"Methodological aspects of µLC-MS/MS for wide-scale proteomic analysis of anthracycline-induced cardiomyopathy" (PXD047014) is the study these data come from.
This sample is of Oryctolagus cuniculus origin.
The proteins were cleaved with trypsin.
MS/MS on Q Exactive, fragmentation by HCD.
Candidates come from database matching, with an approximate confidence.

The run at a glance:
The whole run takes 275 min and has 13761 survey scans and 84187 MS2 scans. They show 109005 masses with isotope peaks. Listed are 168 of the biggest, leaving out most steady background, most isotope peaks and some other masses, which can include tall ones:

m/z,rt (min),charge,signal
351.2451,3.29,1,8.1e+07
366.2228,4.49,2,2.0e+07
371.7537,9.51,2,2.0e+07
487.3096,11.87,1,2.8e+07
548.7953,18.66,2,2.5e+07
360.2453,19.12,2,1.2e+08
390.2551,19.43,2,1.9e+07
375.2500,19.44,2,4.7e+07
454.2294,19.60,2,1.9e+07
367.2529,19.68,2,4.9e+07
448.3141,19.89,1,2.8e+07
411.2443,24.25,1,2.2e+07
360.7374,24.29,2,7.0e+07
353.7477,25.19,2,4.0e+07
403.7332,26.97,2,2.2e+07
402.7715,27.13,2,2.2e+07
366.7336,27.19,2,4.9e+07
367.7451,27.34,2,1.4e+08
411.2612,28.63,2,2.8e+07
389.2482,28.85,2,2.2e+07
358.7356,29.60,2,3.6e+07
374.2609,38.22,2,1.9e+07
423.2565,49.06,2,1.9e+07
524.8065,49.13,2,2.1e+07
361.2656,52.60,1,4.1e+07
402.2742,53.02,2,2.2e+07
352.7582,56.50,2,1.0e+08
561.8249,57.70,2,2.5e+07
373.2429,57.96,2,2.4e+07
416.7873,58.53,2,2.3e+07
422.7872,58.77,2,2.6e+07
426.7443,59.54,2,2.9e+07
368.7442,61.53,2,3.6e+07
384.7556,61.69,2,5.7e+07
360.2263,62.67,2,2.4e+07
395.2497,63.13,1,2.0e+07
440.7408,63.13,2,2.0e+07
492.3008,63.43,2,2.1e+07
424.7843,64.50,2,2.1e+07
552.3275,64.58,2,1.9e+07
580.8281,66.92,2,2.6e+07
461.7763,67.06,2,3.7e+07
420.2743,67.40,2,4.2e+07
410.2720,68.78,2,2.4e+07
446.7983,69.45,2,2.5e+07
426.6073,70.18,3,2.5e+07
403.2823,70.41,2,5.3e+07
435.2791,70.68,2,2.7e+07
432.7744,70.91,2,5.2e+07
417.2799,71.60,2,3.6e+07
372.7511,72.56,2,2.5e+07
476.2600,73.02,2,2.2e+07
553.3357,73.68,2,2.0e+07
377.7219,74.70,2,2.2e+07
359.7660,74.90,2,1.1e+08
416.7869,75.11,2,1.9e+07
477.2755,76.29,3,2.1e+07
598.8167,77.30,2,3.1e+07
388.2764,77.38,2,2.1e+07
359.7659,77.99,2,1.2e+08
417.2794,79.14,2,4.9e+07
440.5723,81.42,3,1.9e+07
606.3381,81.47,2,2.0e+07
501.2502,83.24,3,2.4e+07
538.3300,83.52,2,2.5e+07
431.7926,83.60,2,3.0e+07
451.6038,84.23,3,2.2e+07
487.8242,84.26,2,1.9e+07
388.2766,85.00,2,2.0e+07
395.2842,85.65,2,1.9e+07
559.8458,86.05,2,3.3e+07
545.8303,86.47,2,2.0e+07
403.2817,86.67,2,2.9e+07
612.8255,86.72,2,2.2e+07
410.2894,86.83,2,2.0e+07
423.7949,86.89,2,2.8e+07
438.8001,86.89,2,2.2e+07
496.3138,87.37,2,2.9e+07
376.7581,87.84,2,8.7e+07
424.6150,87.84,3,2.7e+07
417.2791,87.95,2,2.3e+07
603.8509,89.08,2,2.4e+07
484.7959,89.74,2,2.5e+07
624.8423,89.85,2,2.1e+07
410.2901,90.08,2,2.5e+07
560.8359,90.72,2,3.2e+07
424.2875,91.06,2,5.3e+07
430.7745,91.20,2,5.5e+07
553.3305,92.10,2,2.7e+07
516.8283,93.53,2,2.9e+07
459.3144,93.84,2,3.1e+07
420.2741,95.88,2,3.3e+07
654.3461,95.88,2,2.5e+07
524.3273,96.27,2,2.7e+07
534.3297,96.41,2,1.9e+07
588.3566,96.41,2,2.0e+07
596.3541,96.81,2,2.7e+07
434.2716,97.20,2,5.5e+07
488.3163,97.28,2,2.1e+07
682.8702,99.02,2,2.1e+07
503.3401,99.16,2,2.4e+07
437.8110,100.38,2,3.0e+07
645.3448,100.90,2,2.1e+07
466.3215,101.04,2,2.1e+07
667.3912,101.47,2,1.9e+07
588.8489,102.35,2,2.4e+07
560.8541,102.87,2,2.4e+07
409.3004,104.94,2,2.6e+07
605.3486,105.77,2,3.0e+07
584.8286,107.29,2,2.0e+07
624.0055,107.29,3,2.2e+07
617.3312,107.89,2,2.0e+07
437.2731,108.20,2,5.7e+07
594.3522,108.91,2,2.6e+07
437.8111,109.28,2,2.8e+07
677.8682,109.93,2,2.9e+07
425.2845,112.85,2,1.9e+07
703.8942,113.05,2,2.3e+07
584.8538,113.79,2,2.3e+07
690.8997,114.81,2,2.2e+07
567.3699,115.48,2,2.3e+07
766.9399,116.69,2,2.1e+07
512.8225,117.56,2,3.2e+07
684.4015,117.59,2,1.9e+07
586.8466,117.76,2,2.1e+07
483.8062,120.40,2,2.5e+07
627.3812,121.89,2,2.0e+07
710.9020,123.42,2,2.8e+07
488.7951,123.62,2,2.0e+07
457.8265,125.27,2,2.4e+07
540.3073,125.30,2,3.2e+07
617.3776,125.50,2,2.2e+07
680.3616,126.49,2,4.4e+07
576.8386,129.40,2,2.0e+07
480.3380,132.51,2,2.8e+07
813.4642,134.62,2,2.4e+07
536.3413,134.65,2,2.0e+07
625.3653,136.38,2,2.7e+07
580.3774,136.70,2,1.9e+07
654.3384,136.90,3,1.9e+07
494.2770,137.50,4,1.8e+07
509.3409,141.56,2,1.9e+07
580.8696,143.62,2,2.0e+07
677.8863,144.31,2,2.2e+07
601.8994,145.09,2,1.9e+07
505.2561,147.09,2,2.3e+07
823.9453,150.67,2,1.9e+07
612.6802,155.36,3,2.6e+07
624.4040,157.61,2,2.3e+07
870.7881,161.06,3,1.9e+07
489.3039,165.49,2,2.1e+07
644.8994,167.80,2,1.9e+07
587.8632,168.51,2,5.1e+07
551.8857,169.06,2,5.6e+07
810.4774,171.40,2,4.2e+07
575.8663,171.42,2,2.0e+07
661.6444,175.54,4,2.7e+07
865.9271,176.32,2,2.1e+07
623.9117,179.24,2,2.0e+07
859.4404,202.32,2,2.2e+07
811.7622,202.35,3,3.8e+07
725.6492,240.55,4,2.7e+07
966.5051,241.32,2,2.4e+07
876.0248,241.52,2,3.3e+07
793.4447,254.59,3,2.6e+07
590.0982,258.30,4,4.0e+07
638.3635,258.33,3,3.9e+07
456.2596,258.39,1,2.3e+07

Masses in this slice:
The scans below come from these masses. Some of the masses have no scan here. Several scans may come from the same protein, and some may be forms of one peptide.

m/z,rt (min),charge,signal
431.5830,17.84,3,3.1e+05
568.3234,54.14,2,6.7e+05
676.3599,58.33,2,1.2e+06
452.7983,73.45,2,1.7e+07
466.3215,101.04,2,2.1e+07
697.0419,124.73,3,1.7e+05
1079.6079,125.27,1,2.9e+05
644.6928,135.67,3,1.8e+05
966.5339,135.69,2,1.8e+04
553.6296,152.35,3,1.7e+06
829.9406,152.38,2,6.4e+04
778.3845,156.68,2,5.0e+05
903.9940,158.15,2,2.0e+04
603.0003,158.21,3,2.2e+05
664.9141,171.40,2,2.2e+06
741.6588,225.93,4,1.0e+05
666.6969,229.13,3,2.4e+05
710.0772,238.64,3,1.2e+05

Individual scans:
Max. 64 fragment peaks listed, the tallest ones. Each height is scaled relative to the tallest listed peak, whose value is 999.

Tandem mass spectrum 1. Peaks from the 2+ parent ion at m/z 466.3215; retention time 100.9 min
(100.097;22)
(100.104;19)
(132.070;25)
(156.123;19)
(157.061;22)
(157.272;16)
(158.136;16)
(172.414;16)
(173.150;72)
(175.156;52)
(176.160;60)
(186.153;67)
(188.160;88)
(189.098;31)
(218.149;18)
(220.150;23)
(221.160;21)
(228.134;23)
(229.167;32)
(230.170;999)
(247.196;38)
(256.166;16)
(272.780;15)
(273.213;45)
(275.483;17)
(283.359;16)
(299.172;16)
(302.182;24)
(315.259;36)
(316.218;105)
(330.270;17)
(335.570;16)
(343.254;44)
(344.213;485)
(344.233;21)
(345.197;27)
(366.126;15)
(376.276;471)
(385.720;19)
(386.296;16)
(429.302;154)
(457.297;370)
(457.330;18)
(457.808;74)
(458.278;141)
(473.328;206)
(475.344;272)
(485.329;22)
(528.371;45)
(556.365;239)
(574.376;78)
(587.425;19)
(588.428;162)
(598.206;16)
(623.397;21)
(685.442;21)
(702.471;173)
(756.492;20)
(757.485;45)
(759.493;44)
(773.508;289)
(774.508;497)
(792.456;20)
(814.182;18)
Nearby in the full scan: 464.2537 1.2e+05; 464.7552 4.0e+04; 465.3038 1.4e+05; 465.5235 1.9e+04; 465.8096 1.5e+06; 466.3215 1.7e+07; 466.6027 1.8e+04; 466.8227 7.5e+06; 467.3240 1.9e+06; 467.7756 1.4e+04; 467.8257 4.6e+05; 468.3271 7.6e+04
Peptide: none found

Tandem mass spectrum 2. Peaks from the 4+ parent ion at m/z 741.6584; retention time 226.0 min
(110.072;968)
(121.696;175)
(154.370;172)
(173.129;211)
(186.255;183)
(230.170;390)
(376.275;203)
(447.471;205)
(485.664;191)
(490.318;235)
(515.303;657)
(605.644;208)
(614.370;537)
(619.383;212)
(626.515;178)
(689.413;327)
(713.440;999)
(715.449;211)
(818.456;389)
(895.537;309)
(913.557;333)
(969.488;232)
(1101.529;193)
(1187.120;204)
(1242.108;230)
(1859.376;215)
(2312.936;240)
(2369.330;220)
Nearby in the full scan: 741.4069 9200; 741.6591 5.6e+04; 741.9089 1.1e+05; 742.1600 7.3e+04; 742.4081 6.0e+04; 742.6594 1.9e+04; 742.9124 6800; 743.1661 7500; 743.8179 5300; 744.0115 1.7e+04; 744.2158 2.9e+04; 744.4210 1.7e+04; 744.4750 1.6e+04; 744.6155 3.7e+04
Peptide: (+229.16)-IGDVVLSIDGISAHGMTHLEAQNK(+229.16) (prob. 90%)
Source protein: PDZ and LIM domain 5 (PDLIM5, A0A5F9CH65)
Matched peaks:
- 376.275: y1 +K(+229.16)
- 490.318: y2 +N
- 689.413: y4 +AQ
- 818.456: y5 +E
- 969.488: y16++
- 515.303: b3 +(+229.16)-IGD
- 614.370: b4 +V
- 713.440: b5 +V
- 913.557: b7 +LS
- 895.537: b7-H2O
- 110.072: H immonium
- 230.170: cleaved tag

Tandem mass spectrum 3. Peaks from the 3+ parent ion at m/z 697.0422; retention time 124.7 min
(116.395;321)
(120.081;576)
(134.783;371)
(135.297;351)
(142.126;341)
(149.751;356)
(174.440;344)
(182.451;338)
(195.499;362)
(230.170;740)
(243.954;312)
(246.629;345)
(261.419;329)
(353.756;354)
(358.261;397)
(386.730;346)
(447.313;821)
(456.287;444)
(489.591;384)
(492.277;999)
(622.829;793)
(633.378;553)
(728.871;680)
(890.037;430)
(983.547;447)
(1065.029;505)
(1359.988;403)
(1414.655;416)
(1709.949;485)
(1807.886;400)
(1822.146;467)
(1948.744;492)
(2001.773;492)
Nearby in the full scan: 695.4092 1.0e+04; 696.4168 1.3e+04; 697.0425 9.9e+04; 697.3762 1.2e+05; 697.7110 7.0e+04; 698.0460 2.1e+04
Peptide: (+229.16)-GTVRPAGDFNPDADAK(+229.16) (prob. 90%)
Source protein: Annexin (ANXA6, G1SNT8)
Matched peaks:
- 447.313: y2 +AK(+229.16)
- 633.378: y4 +AD
- 983.547: b8
- 492.277: b8++
- 622.829: b10++ +FN
- 728.871: b12++ +PD
- 120.081: F immonium
- 230.170: cleaved tag

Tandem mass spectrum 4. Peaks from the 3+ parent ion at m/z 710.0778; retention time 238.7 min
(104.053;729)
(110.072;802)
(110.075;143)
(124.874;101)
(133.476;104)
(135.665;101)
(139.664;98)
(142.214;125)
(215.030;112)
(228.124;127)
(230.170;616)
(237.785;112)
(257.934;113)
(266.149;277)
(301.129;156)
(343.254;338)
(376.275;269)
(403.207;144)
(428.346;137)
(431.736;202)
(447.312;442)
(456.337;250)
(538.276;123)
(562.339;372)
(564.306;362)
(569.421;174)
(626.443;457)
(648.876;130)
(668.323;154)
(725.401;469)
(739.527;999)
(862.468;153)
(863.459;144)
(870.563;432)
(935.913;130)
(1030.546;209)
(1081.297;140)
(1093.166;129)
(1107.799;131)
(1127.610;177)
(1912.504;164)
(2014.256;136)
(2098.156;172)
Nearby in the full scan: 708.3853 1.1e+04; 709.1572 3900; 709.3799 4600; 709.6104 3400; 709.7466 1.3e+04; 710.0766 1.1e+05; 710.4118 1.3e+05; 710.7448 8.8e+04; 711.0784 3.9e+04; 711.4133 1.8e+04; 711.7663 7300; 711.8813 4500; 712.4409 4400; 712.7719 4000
Peptide: (+229.16)-LILGLMMPPAHYDAK(+229.16) (prob. 99%)
Source protein: Annexin (ANXA6, G1SNT8)
Matched peaks:
- 376.275: y1 +K(+229.16)
- 447.312: y2 +A
- 562.339: y3 +D
- 725.401: y4 +Y
- 862.468: y5 +H
- 431.736: y5++
- 1030.546: y7 +PA
- 1127.610: y8 +P
- 564.306: y8++
- 343.254: b1 +(+229.16)-L
- 456.337: b2 +I
- 569.421: b3 +L
- 626.443: b4 +G
- 739.527: b5 +L
- 870.563: b6 +M
- 428.346: a2
- 266.149: int(PPA)
- 301.129: int(HY)
- 403.207: int(PPAH)
- 104.053: M immonium
- 110.072: H immonium
- 230.170: cleaved tag

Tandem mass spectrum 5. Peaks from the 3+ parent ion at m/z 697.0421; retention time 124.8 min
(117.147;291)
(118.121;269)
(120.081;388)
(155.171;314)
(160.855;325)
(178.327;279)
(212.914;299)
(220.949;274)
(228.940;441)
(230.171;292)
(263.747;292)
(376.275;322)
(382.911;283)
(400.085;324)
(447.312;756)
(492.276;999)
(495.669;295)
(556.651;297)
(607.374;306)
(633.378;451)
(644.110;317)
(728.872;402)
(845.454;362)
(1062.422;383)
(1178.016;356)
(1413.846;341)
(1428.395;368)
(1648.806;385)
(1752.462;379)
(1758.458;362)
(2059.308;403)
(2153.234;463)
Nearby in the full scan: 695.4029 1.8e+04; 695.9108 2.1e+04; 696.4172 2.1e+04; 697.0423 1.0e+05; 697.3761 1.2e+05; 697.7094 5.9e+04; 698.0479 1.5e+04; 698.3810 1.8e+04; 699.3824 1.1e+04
Same precursor as scan 3 and at about the same time. Recurring here: scan 3's b8++, b12++, y2 and y4.
Peptide: (+229.16)-GTVRPAGDFNPDADAK(+229.16) (prob. 90%)
Source protein: Annexin (ANXA6, G1SNT8)
Matched peaks:
- 376.275: y1 +K(+229.16)
- 447.312: y2 +A
- 633.378: y4 +AD
- 845.454: y6 +PD
- 492.276: b8++
- 728.872: b12++
- 120.081: F immonium
- 230.171: cleaved tag

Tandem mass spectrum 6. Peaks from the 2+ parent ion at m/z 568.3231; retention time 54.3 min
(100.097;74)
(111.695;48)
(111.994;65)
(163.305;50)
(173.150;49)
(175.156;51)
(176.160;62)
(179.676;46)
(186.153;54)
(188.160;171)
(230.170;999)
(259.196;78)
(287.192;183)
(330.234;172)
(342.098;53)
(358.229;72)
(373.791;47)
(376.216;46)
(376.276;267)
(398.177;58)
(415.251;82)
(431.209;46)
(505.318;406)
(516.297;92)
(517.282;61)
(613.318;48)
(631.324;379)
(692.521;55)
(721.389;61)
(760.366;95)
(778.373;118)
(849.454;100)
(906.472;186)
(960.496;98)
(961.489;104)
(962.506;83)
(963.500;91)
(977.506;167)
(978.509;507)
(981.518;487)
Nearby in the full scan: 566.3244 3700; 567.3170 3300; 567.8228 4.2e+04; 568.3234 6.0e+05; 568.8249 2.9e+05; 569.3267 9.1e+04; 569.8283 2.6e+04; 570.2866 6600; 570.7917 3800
Peptide: (+229.16)-GAGTDEK(+229.16) (prob. 99%)
Source protein: Annexin (ANXA6, G1SNT8)
Matched peaks:
- 376.276: y1 +K(+229.16)
- 505.318: y2 +E
- 721.389: y4 +TD
- 849.454: y6 +AG
- 287.192: b1 +(+229.16)-G
- 358.229: b2 +A
- 415.251: b3 +G
- 516.297: b4 +T
- 631.324: b5 +D
- 760.366: b6 +E
- 613.318: b5-H2O
- 259.196: a1
- 330.234: a2
- 230.170: cleaved tag

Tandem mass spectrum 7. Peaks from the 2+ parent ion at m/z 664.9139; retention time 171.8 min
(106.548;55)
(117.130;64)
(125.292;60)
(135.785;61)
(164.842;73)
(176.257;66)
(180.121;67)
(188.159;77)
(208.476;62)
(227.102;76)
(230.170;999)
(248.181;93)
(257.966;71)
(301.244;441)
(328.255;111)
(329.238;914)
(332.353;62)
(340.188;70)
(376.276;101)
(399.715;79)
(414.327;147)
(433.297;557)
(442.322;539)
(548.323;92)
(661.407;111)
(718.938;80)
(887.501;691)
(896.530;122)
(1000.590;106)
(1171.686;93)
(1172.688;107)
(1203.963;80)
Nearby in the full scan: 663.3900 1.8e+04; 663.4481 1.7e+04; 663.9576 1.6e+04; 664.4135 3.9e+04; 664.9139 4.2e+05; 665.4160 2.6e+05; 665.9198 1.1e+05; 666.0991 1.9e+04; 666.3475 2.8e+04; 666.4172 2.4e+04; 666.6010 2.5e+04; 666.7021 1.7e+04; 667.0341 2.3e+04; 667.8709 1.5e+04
Peptide: unknown

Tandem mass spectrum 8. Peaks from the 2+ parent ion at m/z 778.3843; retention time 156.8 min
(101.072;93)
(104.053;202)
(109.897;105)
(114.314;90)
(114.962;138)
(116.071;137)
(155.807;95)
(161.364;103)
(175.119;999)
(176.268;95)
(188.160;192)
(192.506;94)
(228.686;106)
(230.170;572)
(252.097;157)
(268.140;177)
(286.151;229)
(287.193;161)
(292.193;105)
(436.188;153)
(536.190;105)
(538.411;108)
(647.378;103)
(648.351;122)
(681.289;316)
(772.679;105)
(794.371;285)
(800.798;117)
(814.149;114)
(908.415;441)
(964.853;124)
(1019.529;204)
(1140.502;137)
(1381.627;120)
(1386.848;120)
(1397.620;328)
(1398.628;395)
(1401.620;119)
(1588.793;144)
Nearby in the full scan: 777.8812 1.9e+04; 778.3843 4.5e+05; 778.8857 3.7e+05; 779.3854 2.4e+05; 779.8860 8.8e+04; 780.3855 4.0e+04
Peptide: (+229.16)-GC(+45.99)TGSLNMTLQR (prob. 99%)
Source protein: PDZ and LIM domain 5 (PDLIM5, A0A5F9CH65)
Matched peaks:
- 175.119: y1 +R
- 648.351: y5
- 1019.529: y9
- 287.193: b1 +(+229.16)-G
- 436.188: b2 +C(+45.99)
- 681.289: b5 +TGS
- 794.371: b6 +L
- 908.415: b7 +N
- 1140.502: b9 +MT
- 286.151: y2-NH3
- 101.072: Q immonium
- 104.053: M immonium
- 230.170: cleaved tag

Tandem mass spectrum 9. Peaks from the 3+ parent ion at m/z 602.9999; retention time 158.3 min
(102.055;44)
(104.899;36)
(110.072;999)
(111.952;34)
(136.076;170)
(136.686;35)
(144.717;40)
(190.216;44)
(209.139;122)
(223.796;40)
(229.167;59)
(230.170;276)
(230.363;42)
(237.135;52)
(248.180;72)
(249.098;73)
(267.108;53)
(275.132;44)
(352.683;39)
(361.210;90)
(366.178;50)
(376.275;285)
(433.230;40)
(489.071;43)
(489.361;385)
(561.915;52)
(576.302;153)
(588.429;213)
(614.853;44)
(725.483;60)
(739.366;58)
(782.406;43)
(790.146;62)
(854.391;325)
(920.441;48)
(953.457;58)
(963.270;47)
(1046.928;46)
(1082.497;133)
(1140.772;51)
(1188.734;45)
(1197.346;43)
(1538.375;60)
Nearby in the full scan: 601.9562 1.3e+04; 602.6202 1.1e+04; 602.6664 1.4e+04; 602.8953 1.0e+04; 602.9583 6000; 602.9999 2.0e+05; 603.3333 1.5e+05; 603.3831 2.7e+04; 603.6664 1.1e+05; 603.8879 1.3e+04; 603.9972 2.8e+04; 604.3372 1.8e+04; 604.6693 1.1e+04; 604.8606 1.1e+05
Peptide: (+229.16)-MTNYDVEHVIK(+229.16) (prob. 99%)
Source protein: Annexin (ANXA6, G1SNT8)
Matched peaks:
- 376.275: y1 +K(+229.16)
- 489.361: y2 +I
- 588.429: y3 +V
- 725.483: y4 +H
- 361.210: b1 +(+229.16)-M
- 576.302: b3 +TN
- 739.366: b4 +Y
- 854.391: b5 +D
- 953.457: b6 +V
- 1082.497: b7 +E
- 209.139: int(HV-CO)
- 237.135: int(HV)
- 249.098: int(EH-H2O)
- 267.108: int(EH)
- 366.178: int(VEH)
- 102.055: E immonium
- 110.072: H immonium
- 136.076: Y immonium
- 230.170: cleaved tag

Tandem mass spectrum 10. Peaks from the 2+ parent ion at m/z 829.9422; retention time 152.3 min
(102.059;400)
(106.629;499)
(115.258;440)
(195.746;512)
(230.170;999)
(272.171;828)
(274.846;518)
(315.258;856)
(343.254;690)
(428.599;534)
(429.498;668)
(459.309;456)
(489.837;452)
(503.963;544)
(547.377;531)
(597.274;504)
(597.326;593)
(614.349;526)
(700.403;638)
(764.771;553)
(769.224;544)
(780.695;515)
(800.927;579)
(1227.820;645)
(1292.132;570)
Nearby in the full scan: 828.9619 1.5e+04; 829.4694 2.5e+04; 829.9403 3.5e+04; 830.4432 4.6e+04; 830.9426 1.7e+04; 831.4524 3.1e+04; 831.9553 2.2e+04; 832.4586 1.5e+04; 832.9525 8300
Peptide: (+229.16)-LIEDTEDWRPR (prob. 90%)
Source protein: PDZ and LIM domain 5 (PDLIM5, A0A5F9CH65)
Matched peaks:
- 272.171: y2 +PR
- 614.349: y4 +WR
- 343.254: b1 +(+229.16)-L
- 700.403: b4 +IED
- 597.326: y4-NH3
- 315.258: a1
- 230.170: cleaved tag

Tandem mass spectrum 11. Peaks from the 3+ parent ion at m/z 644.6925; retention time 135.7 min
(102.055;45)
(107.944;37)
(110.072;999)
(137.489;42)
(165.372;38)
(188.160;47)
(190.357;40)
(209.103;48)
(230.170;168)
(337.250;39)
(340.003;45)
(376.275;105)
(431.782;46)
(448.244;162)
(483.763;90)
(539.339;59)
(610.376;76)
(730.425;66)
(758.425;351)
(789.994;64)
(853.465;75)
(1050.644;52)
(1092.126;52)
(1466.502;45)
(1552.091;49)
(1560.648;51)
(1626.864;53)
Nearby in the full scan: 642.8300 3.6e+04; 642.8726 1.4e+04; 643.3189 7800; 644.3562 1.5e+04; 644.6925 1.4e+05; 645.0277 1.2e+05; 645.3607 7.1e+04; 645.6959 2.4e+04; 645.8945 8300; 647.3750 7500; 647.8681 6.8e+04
Peptide: (+229.16)-TNAEIHAINEAYK(+229.16) (prob. 99%)
Source protein: Annexin (ANXA6, G1SNT8)
Matched peaks:
- 376.275: y1 +K(+229.16)
- 539.339: y2 +Y
- 610.376: y3 +A
- 853.465: y5 +NE
- 758.425: b5
- 448.244: b6++ +H
- 483.763: b7++ +A
- 730.425: a5
- 209.103: int(HA)
- 102.055: E immonium
- 110.072: H immonium
- 230.170: cleaved tag

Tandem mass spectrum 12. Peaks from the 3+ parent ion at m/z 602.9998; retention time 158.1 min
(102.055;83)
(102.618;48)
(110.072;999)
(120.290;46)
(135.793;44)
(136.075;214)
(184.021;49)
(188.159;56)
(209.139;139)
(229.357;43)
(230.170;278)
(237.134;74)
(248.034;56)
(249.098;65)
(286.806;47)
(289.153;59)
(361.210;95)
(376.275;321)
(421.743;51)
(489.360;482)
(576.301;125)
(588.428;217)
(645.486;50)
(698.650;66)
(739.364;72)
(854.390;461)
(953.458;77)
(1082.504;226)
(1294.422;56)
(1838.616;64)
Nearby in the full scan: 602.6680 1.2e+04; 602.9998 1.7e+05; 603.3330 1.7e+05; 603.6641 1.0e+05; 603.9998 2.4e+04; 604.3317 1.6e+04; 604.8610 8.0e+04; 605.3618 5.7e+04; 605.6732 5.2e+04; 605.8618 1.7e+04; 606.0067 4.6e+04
Same precursor as scan 9 and at about the same time. The peaks in common include that scan's b3, b4, b5, b6, b7, y1, y2 and y3.
Peptide: (+229.16)-MTNYDVEHVIK(+229.16) (prob. 99%)
Source protein: Annexin (ANXA6, G1SNT8)
Matched peaks:
- 376.275: y1 +K(+229.16)
- 489.360: y2 +I
- 588.428: y3 +V
- 361.210: b1 +(+229.16)-M
- 576.301: b3 +TN
- 739.364: b4 +Y
- 854.390: b5 +D
- 953.458: b6 +V
- 1082.504: b7 +E
- 209.139: int(HV-CO)
- 237.134: int(HV)
- 102.055: E immonium
- 110.072: H immonium
- 136.075: Y immonium
- 230.170: cleaved tag

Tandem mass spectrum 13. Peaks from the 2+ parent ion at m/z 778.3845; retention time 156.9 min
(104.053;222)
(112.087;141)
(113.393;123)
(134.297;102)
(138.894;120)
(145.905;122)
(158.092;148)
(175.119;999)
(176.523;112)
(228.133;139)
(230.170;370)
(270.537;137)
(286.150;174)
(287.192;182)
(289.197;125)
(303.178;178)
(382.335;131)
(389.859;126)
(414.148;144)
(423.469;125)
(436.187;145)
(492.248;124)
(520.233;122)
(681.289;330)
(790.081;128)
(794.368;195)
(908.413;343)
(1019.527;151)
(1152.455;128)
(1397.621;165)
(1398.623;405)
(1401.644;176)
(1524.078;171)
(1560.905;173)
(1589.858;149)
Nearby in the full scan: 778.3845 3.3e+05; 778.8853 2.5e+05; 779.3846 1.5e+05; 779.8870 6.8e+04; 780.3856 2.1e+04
Same precursor as scan 8 and at about the same time. The peaks in common include that scan's b1, b2, b5, b6, b7, y1 and y9.
Peptide: (+229.16)-GC(+45.99)TGSLNMTLQR (prob. 99%)
Source protein: PDZ and LIM domain 5 (PDLIM5, A0A5F9CH65)
Matched peaks:
- 175.119: y1 +R
- 303.178: y2 +Q
- 1019.527: y9
- 287.192: b1 +(+229.16)-G
- 436.187: b2 +C(+45.99)
- 681.289: b5 +TGS
- 794.368: b6 +L
- 908.413: b7 +N
- 158.092: y1-NH3
- 286.150: y2-NH3
- 228.133: int(LN)
- 104.053: M immonium
- 112.087: R-NH3 immonium
- 230.170: cleaved tag

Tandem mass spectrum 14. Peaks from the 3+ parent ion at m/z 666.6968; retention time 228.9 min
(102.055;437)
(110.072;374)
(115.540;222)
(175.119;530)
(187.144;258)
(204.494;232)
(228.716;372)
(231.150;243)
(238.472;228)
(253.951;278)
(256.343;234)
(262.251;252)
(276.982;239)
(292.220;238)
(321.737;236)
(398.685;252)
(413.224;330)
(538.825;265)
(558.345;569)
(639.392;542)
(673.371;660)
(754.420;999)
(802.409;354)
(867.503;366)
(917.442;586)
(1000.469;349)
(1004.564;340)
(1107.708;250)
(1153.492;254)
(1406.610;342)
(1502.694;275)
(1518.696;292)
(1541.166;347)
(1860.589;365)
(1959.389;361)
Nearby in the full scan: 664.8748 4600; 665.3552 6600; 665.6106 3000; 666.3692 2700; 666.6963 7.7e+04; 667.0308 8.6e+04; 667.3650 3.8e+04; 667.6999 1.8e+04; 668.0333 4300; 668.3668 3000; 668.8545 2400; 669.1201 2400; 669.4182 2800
Peptide: (+229.16)-GIGTDEDTIIDIITHR (prob. 99%)
Source protein: Annexin (ANXA6, G1SNT8)
Matched peaks:
- 175.119: y1 +R
- 413.224: y3 +TH
- 639.392: y5 +II
- 754.420: y6 +D
- 867.503: y7 +I
- 558.345: b4
- 673.371: b5 +D
- 802.409: b6 +E
- 917.442: b7 +D
- 1000.469: b8-H2O
- 102.055: E immonium
- 110.072: H immonium

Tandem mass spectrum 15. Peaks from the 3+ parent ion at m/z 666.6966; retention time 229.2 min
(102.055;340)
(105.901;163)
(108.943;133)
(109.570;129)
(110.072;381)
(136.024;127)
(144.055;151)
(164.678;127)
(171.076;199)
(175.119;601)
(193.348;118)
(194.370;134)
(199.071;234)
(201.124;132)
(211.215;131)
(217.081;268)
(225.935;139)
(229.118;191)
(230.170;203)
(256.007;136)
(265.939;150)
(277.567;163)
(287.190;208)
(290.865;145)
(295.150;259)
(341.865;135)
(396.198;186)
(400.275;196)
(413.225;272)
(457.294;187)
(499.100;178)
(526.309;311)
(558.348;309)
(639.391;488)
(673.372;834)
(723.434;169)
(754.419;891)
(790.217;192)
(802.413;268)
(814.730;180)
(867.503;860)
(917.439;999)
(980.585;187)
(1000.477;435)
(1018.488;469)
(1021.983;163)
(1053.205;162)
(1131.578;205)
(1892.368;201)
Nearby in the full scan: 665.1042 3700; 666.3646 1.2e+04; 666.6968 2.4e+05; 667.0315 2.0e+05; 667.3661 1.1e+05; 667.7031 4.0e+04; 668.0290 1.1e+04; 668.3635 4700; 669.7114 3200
The same precursor as scan 14 and at about the same time. Recurring here: scan 14's b5, b6, b7, y1, y3, y5, y6 and y7.
Peptide: (+229.16)-GIGTDEDTIIDIITHR (prob. 99%)
Source protein: Annexin (ANXA6, G1SNT8)
Matched peaks:
- 175.119: y1 +R
- 413.225: y3 +TH
- 526.309: y4 +I
- 639.391: y5 +I
- 754.419: y6 +D
- 867.503: y7 +I
- 980.585: y8 +I
- 287.190: b1 +(+229.16)-G
- 400.275: b2 +I
- 457.294: b3 +G
- 558.348: b4 +T
- 673.372: b5 +D
- 802.413: b6 +E
- 917.439: b7 +D
- 1018.488: b8 +T
- 1131.578: b9 +I
- 295.150: y2-NH3
- 396.198: y3-NH3
- 1000.477: b8-H2O
- 199.071: int(TD-H2O)
- 201.124: int(ID-CO)
- 217.081: int(TD)
- 229.118: int(ID)
- 102.055: E immonium
- 110.072: H immonium
- 230.170: cleaved tag

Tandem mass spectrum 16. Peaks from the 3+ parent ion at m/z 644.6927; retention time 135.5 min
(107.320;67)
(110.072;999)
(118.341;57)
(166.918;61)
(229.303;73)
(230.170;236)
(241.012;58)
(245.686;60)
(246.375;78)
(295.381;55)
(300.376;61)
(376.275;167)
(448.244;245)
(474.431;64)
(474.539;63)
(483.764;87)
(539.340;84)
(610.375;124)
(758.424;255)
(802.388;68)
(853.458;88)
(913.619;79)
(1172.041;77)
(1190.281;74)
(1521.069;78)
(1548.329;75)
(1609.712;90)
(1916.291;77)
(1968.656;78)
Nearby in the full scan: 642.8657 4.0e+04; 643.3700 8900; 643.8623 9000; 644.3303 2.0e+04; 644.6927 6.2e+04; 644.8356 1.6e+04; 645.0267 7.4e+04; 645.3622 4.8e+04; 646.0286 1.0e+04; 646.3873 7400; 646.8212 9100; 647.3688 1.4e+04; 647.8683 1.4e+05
Same precursor as scan 11 and at about the same time. The peaks in common include scan 11's b5, b6++, b7++, y1, y2, y3 and y5.
Peptide: (+229.16)-TNAEIHAINEAYK(+229.16) (prob. 99%)
Source protein: Annexin (ANXA6, G1SNT8)
Matched peaks:
- 376.275: y1 +K(+229.16)
- 539.340: y2 +Y
- 610.375: y3 +A
- 853.458: y5 +NE
- 758.424: b5
- 448.244: b6++ +H
- 483.764: b7++ +A
- 110.072: H immonium
- 230.170: cleaved tag

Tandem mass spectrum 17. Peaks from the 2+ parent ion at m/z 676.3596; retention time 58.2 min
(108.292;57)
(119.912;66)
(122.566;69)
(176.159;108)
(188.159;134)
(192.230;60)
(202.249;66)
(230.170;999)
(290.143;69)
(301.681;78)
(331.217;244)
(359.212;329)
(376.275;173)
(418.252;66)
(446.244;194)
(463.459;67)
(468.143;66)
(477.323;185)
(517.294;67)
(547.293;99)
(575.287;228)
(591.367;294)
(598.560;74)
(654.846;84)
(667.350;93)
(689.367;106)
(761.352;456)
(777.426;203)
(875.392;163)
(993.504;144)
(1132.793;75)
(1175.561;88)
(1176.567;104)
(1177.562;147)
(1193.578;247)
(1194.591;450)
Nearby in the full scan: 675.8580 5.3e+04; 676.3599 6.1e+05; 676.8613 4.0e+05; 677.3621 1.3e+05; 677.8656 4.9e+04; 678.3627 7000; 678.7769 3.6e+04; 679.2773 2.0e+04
Peptide: (+229.16)-ESEADNTK(+229.16) (prob. 99%)
Source protein: PDZ and LIM domain 5 (PDLIM5, A0A5F9CH65)
Matched peaks:
- 376.275: y1 +K(+229.16)
- 477.323: y2 +T
- 591.367: y3 +N
- 777.426: y5 +AD
- 993.504: y7 +SE
- 359.212: b1 +(+229.16)-E
- 446.244: b2 +S
- 575.287: b3 +E
- 761.352: b5 +AD
- 875.392: b6 +N
- 689.367: y4-NH3
- 331.217: a1
- 418.252: a2
- 547.293: a3
- 667.350: precursor-H2O++
- 230.170: cleaved tag

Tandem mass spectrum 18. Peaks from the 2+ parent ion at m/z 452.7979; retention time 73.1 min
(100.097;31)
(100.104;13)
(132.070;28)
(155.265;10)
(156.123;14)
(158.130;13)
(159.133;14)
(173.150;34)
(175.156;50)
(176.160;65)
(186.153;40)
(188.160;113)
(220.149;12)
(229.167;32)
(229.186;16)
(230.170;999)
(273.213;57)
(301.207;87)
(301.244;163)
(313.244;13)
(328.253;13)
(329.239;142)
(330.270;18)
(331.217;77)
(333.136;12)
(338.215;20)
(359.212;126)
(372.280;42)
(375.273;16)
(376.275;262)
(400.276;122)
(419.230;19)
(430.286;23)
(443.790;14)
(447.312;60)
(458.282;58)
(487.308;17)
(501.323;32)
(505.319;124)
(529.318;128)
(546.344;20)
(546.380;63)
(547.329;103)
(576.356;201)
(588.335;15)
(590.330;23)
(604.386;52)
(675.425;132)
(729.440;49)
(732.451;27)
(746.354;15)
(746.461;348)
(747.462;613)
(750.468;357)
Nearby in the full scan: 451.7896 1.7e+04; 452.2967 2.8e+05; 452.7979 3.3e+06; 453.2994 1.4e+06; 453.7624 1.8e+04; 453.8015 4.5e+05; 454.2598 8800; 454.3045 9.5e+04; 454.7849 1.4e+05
Peptide: unknown

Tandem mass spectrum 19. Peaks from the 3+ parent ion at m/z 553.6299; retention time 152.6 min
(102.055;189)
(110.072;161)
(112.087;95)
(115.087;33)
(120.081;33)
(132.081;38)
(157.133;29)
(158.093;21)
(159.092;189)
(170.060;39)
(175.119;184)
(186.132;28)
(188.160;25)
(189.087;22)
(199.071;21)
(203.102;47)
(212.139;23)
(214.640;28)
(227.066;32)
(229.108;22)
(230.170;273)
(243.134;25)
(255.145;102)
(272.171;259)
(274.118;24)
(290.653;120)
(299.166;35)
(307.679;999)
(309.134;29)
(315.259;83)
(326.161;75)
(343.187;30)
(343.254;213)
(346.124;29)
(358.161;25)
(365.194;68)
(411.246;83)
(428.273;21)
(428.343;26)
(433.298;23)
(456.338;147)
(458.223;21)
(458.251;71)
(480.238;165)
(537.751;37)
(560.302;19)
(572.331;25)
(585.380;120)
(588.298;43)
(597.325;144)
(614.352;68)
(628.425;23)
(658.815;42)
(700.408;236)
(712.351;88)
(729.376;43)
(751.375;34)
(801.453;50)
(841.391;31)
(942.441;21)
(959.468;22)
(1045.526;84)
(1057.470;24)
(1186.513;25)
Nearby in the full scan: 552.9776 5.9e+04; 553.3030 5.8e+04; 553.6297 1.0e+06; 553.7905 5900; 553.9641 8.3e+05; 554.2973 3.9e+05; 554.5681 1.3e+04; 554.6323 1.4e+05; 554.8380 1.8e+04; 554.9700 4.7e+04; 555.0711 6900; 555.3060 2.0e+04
Same neutral mass as scan 10, at another charge and at about the same time. The peaks in common include scan 10's b1, b4, y2 and y4.
Peptide: (+229.16)-LIEDTEDWRPR (prob. 99%)
Source protein: PDZ and LIM domain 5 (PDLIM5, A0A5F9CH65)
Matched peaks:
- 175.119: y1 +R
- 272.171: y2 +P
- 428.273: y3 +R
- 214.640: y3++
- 614.352: y4 +W
- 307.679: y4++
- 729.376: y5 +D
- 365.194: y5++
- 959.468: y7 +TE
- 480.238: y7++
- 537.751: y8++ +D
- 658.815: y10++ +IE
- 343.254: b1 +(+229.16)-L
- 456.338: b2 +I
- 585.380: b3 +E
- 700.408: b4 +D
- 801.453: b5 +T
- 1045.526: b7 +ED
- 158.093: y1-NH3
- 255.145: y2-NH3
- 411.246: y3-NH3
- 597.325: y4-NH3
- 299.166: y4-NH3++
- 712.351: y5-NH3
- 841.391: y6-NH3
- 942.441: y7-NH3
- 1057.470: y8-NH3
- 1186.513: y9-NH3
- 315.259: a1
- 428.343: a2
- 243.134: int(IE)
- 343.187: int(WR)
- 346.124: int(EDT)
- 358.161: int(IED)
- 102.055: E immonium
- 112.087: R-NH3 immonium
- 159.092: W immonium
- 230.170: cleaved tag

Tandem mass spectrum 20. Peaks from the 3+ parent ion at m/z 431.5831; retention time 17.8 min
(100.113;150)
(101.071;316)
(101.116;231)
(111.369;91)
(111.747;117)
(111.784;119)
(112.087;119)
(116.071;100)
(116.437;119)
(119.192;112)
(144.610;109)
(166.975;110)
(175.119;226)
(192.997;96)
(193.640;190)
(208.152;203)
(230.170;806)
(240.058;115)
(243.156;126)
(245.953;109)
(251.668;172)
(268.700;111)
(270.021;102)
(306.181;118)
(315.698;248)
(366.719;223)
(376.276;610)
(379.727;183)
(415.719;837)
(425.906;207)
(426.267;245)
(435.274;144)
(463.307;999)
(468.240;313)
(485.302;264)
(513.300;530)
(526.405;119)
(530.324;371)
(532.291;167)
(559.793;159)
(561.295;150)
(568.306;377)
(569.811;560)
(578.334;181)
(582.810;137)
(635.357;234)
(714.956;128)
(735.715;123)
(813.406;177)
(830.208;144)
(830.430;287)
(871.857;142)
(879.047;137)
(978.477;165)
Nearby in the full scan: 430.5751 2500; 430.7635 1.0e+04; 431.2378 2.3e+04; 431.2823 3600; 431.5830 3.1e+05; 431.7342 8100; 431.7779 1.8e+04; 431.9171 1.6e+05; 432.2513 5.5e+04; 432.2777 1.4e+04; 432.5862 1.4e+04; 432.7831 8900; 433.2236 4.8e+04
Peptide: (+229.16)-RGSQGDSK(+229.16) (prob. 99%)
Source protein: PDZ and LIM domain 5 (PDLIM5, A0A5F9CH65)
Matched peaks:
- 376.276: y1 +K(+229.16)
- 463.307: y2 +S
- 578.334: y3 +D
- 635.357: y4 +G
- 193.640: b1++ +(+229.16)-R
- 530.324: b3 +GS
- 830.430: b6 +QGD
- 415.719: b6++
- 426.267: b2-NH3
- 513.300: b3-NH3
- 813.406: b6-NH3
- 425.906: precursor-NH3+++
- 101.071: Q immonium
- 112.087: R-NH3 immonium
- 230.170: cleaved tag

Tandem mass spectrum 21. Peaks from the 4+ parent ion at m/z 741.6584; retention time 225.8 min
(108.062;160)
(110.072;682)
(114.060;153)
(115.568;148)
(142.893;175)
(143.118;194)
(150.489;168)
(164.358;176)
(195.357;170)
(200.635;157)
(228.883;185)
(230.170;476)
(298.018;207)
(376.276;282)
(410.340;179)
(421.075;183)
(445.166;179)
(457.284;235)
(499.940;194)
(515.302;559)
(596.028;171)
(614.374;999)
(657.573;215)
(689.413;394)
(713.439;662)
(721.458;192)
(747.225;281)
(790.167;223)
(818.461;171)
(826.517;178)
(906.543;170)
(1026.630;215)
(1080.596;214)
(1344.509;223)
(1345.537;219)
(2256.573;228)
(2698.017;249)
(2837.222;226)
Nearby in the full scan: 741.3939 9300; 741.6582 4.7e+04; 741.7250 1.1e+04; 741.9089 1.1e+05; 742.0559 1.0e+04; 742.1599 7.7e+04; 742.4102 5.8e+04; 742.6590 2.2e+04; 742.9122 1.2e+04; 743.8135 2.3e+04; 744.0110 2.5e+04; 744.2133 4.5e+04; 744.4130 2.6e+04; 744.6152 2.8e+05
Same precursor as scan 2 and at about the same time. Shared peaks include that scan's b3, b4, b5, y1, y4 and y5.
Peptide: (+229.16)-IGDVVLSIDGISAHGMTHLEAQNK(+229.16) (prob. 90%)
Source protein: PDZ and LIM domain 5 (PDLIM5, A0A5F9CH65)
Matched peaks:
- 376.276: y1 +K(+229.16)
- 689.413: y4 +AQN
- 818.461: y5 +E
- 515.302: b3 +(+229.16)-IGD
- 614.374: b4 +V
- 713.439: b5 +V
- 826.517: b6 +L
- 1026.630: b8 +SI
- 110.072: H immonium
- 230.170: cleaved tag

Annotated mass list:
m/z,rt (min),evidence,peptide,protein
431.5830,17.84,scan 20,(+229.16)-RGSQGDSK(+229.16),PDLIM5
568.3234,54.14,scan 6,(+229.16)-GAGTDEK(+229.16),ANXA6
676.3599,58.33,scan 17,(+229.16)-ESEADNTK(+229.16),PDLIM5
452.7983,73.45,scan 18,unknown,-
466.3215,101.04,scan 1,unknown,-
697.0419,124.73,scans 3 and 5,(+229.16)-GTVRPAGDFNPDADAK(+229.16),ANXA6
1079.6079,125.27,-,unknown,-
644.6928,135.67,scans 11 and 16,(+229.16)-TNAEIHAINEAYK(+229.16),ANXA6
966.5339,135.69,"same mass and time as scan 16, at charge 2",(+229.16)-TNAEIHAINEAYK(+229.16),ANXA6
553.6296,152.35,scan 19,(+229.16)-LIEDTEDWRPR,PDLIM5
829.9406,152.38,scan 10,(+229.16)-LIEDTEDWRPR,PDLIM5
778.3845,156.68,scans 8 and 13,(+229.16)-GC(+45.99)TGSLNMTLQR,PDLIM5
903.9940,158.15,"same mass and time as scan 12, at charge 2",(+229.16)-MTNYDVEHVIK(+229.16),ANXA6
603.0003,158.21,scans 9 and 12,(+229.16)-MTNYDVEHVIK(+229.16),ANXA6
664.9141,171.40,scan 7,unknown,-
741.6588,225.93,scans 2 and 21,(+229.16)-IGDVVLSIDGISAHGMTHLEAQNK(+229.16),PDLIM5
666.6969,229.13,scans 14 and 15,(+229.16)-GIGTDEDTIIDIITHR,ANXA6
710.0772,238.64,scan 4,(+229.16)-LILGLMMPPAHYDAK(+229.16),ANXA6

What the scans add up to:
- Scans 2, 8, 10, 13, 17, 19, 20 and 21: 5 peptides of PDZ and LIM domain 5 (PDLIM5, A0A5F9CH65). These scans cover residues 104-127, 130-141, 175-182, 224-234 and 257-264 of its 687 residues.
- Scans 3, 4, 5, 6, 9, 11, 12, 14, 15 and 16: 6 peptides of Annexin (ANXA6, G1SNT8). These scans cover residues 468-483, 491-506, 541-555, 563-569, 579-591 and 682-692 of its 786 residues.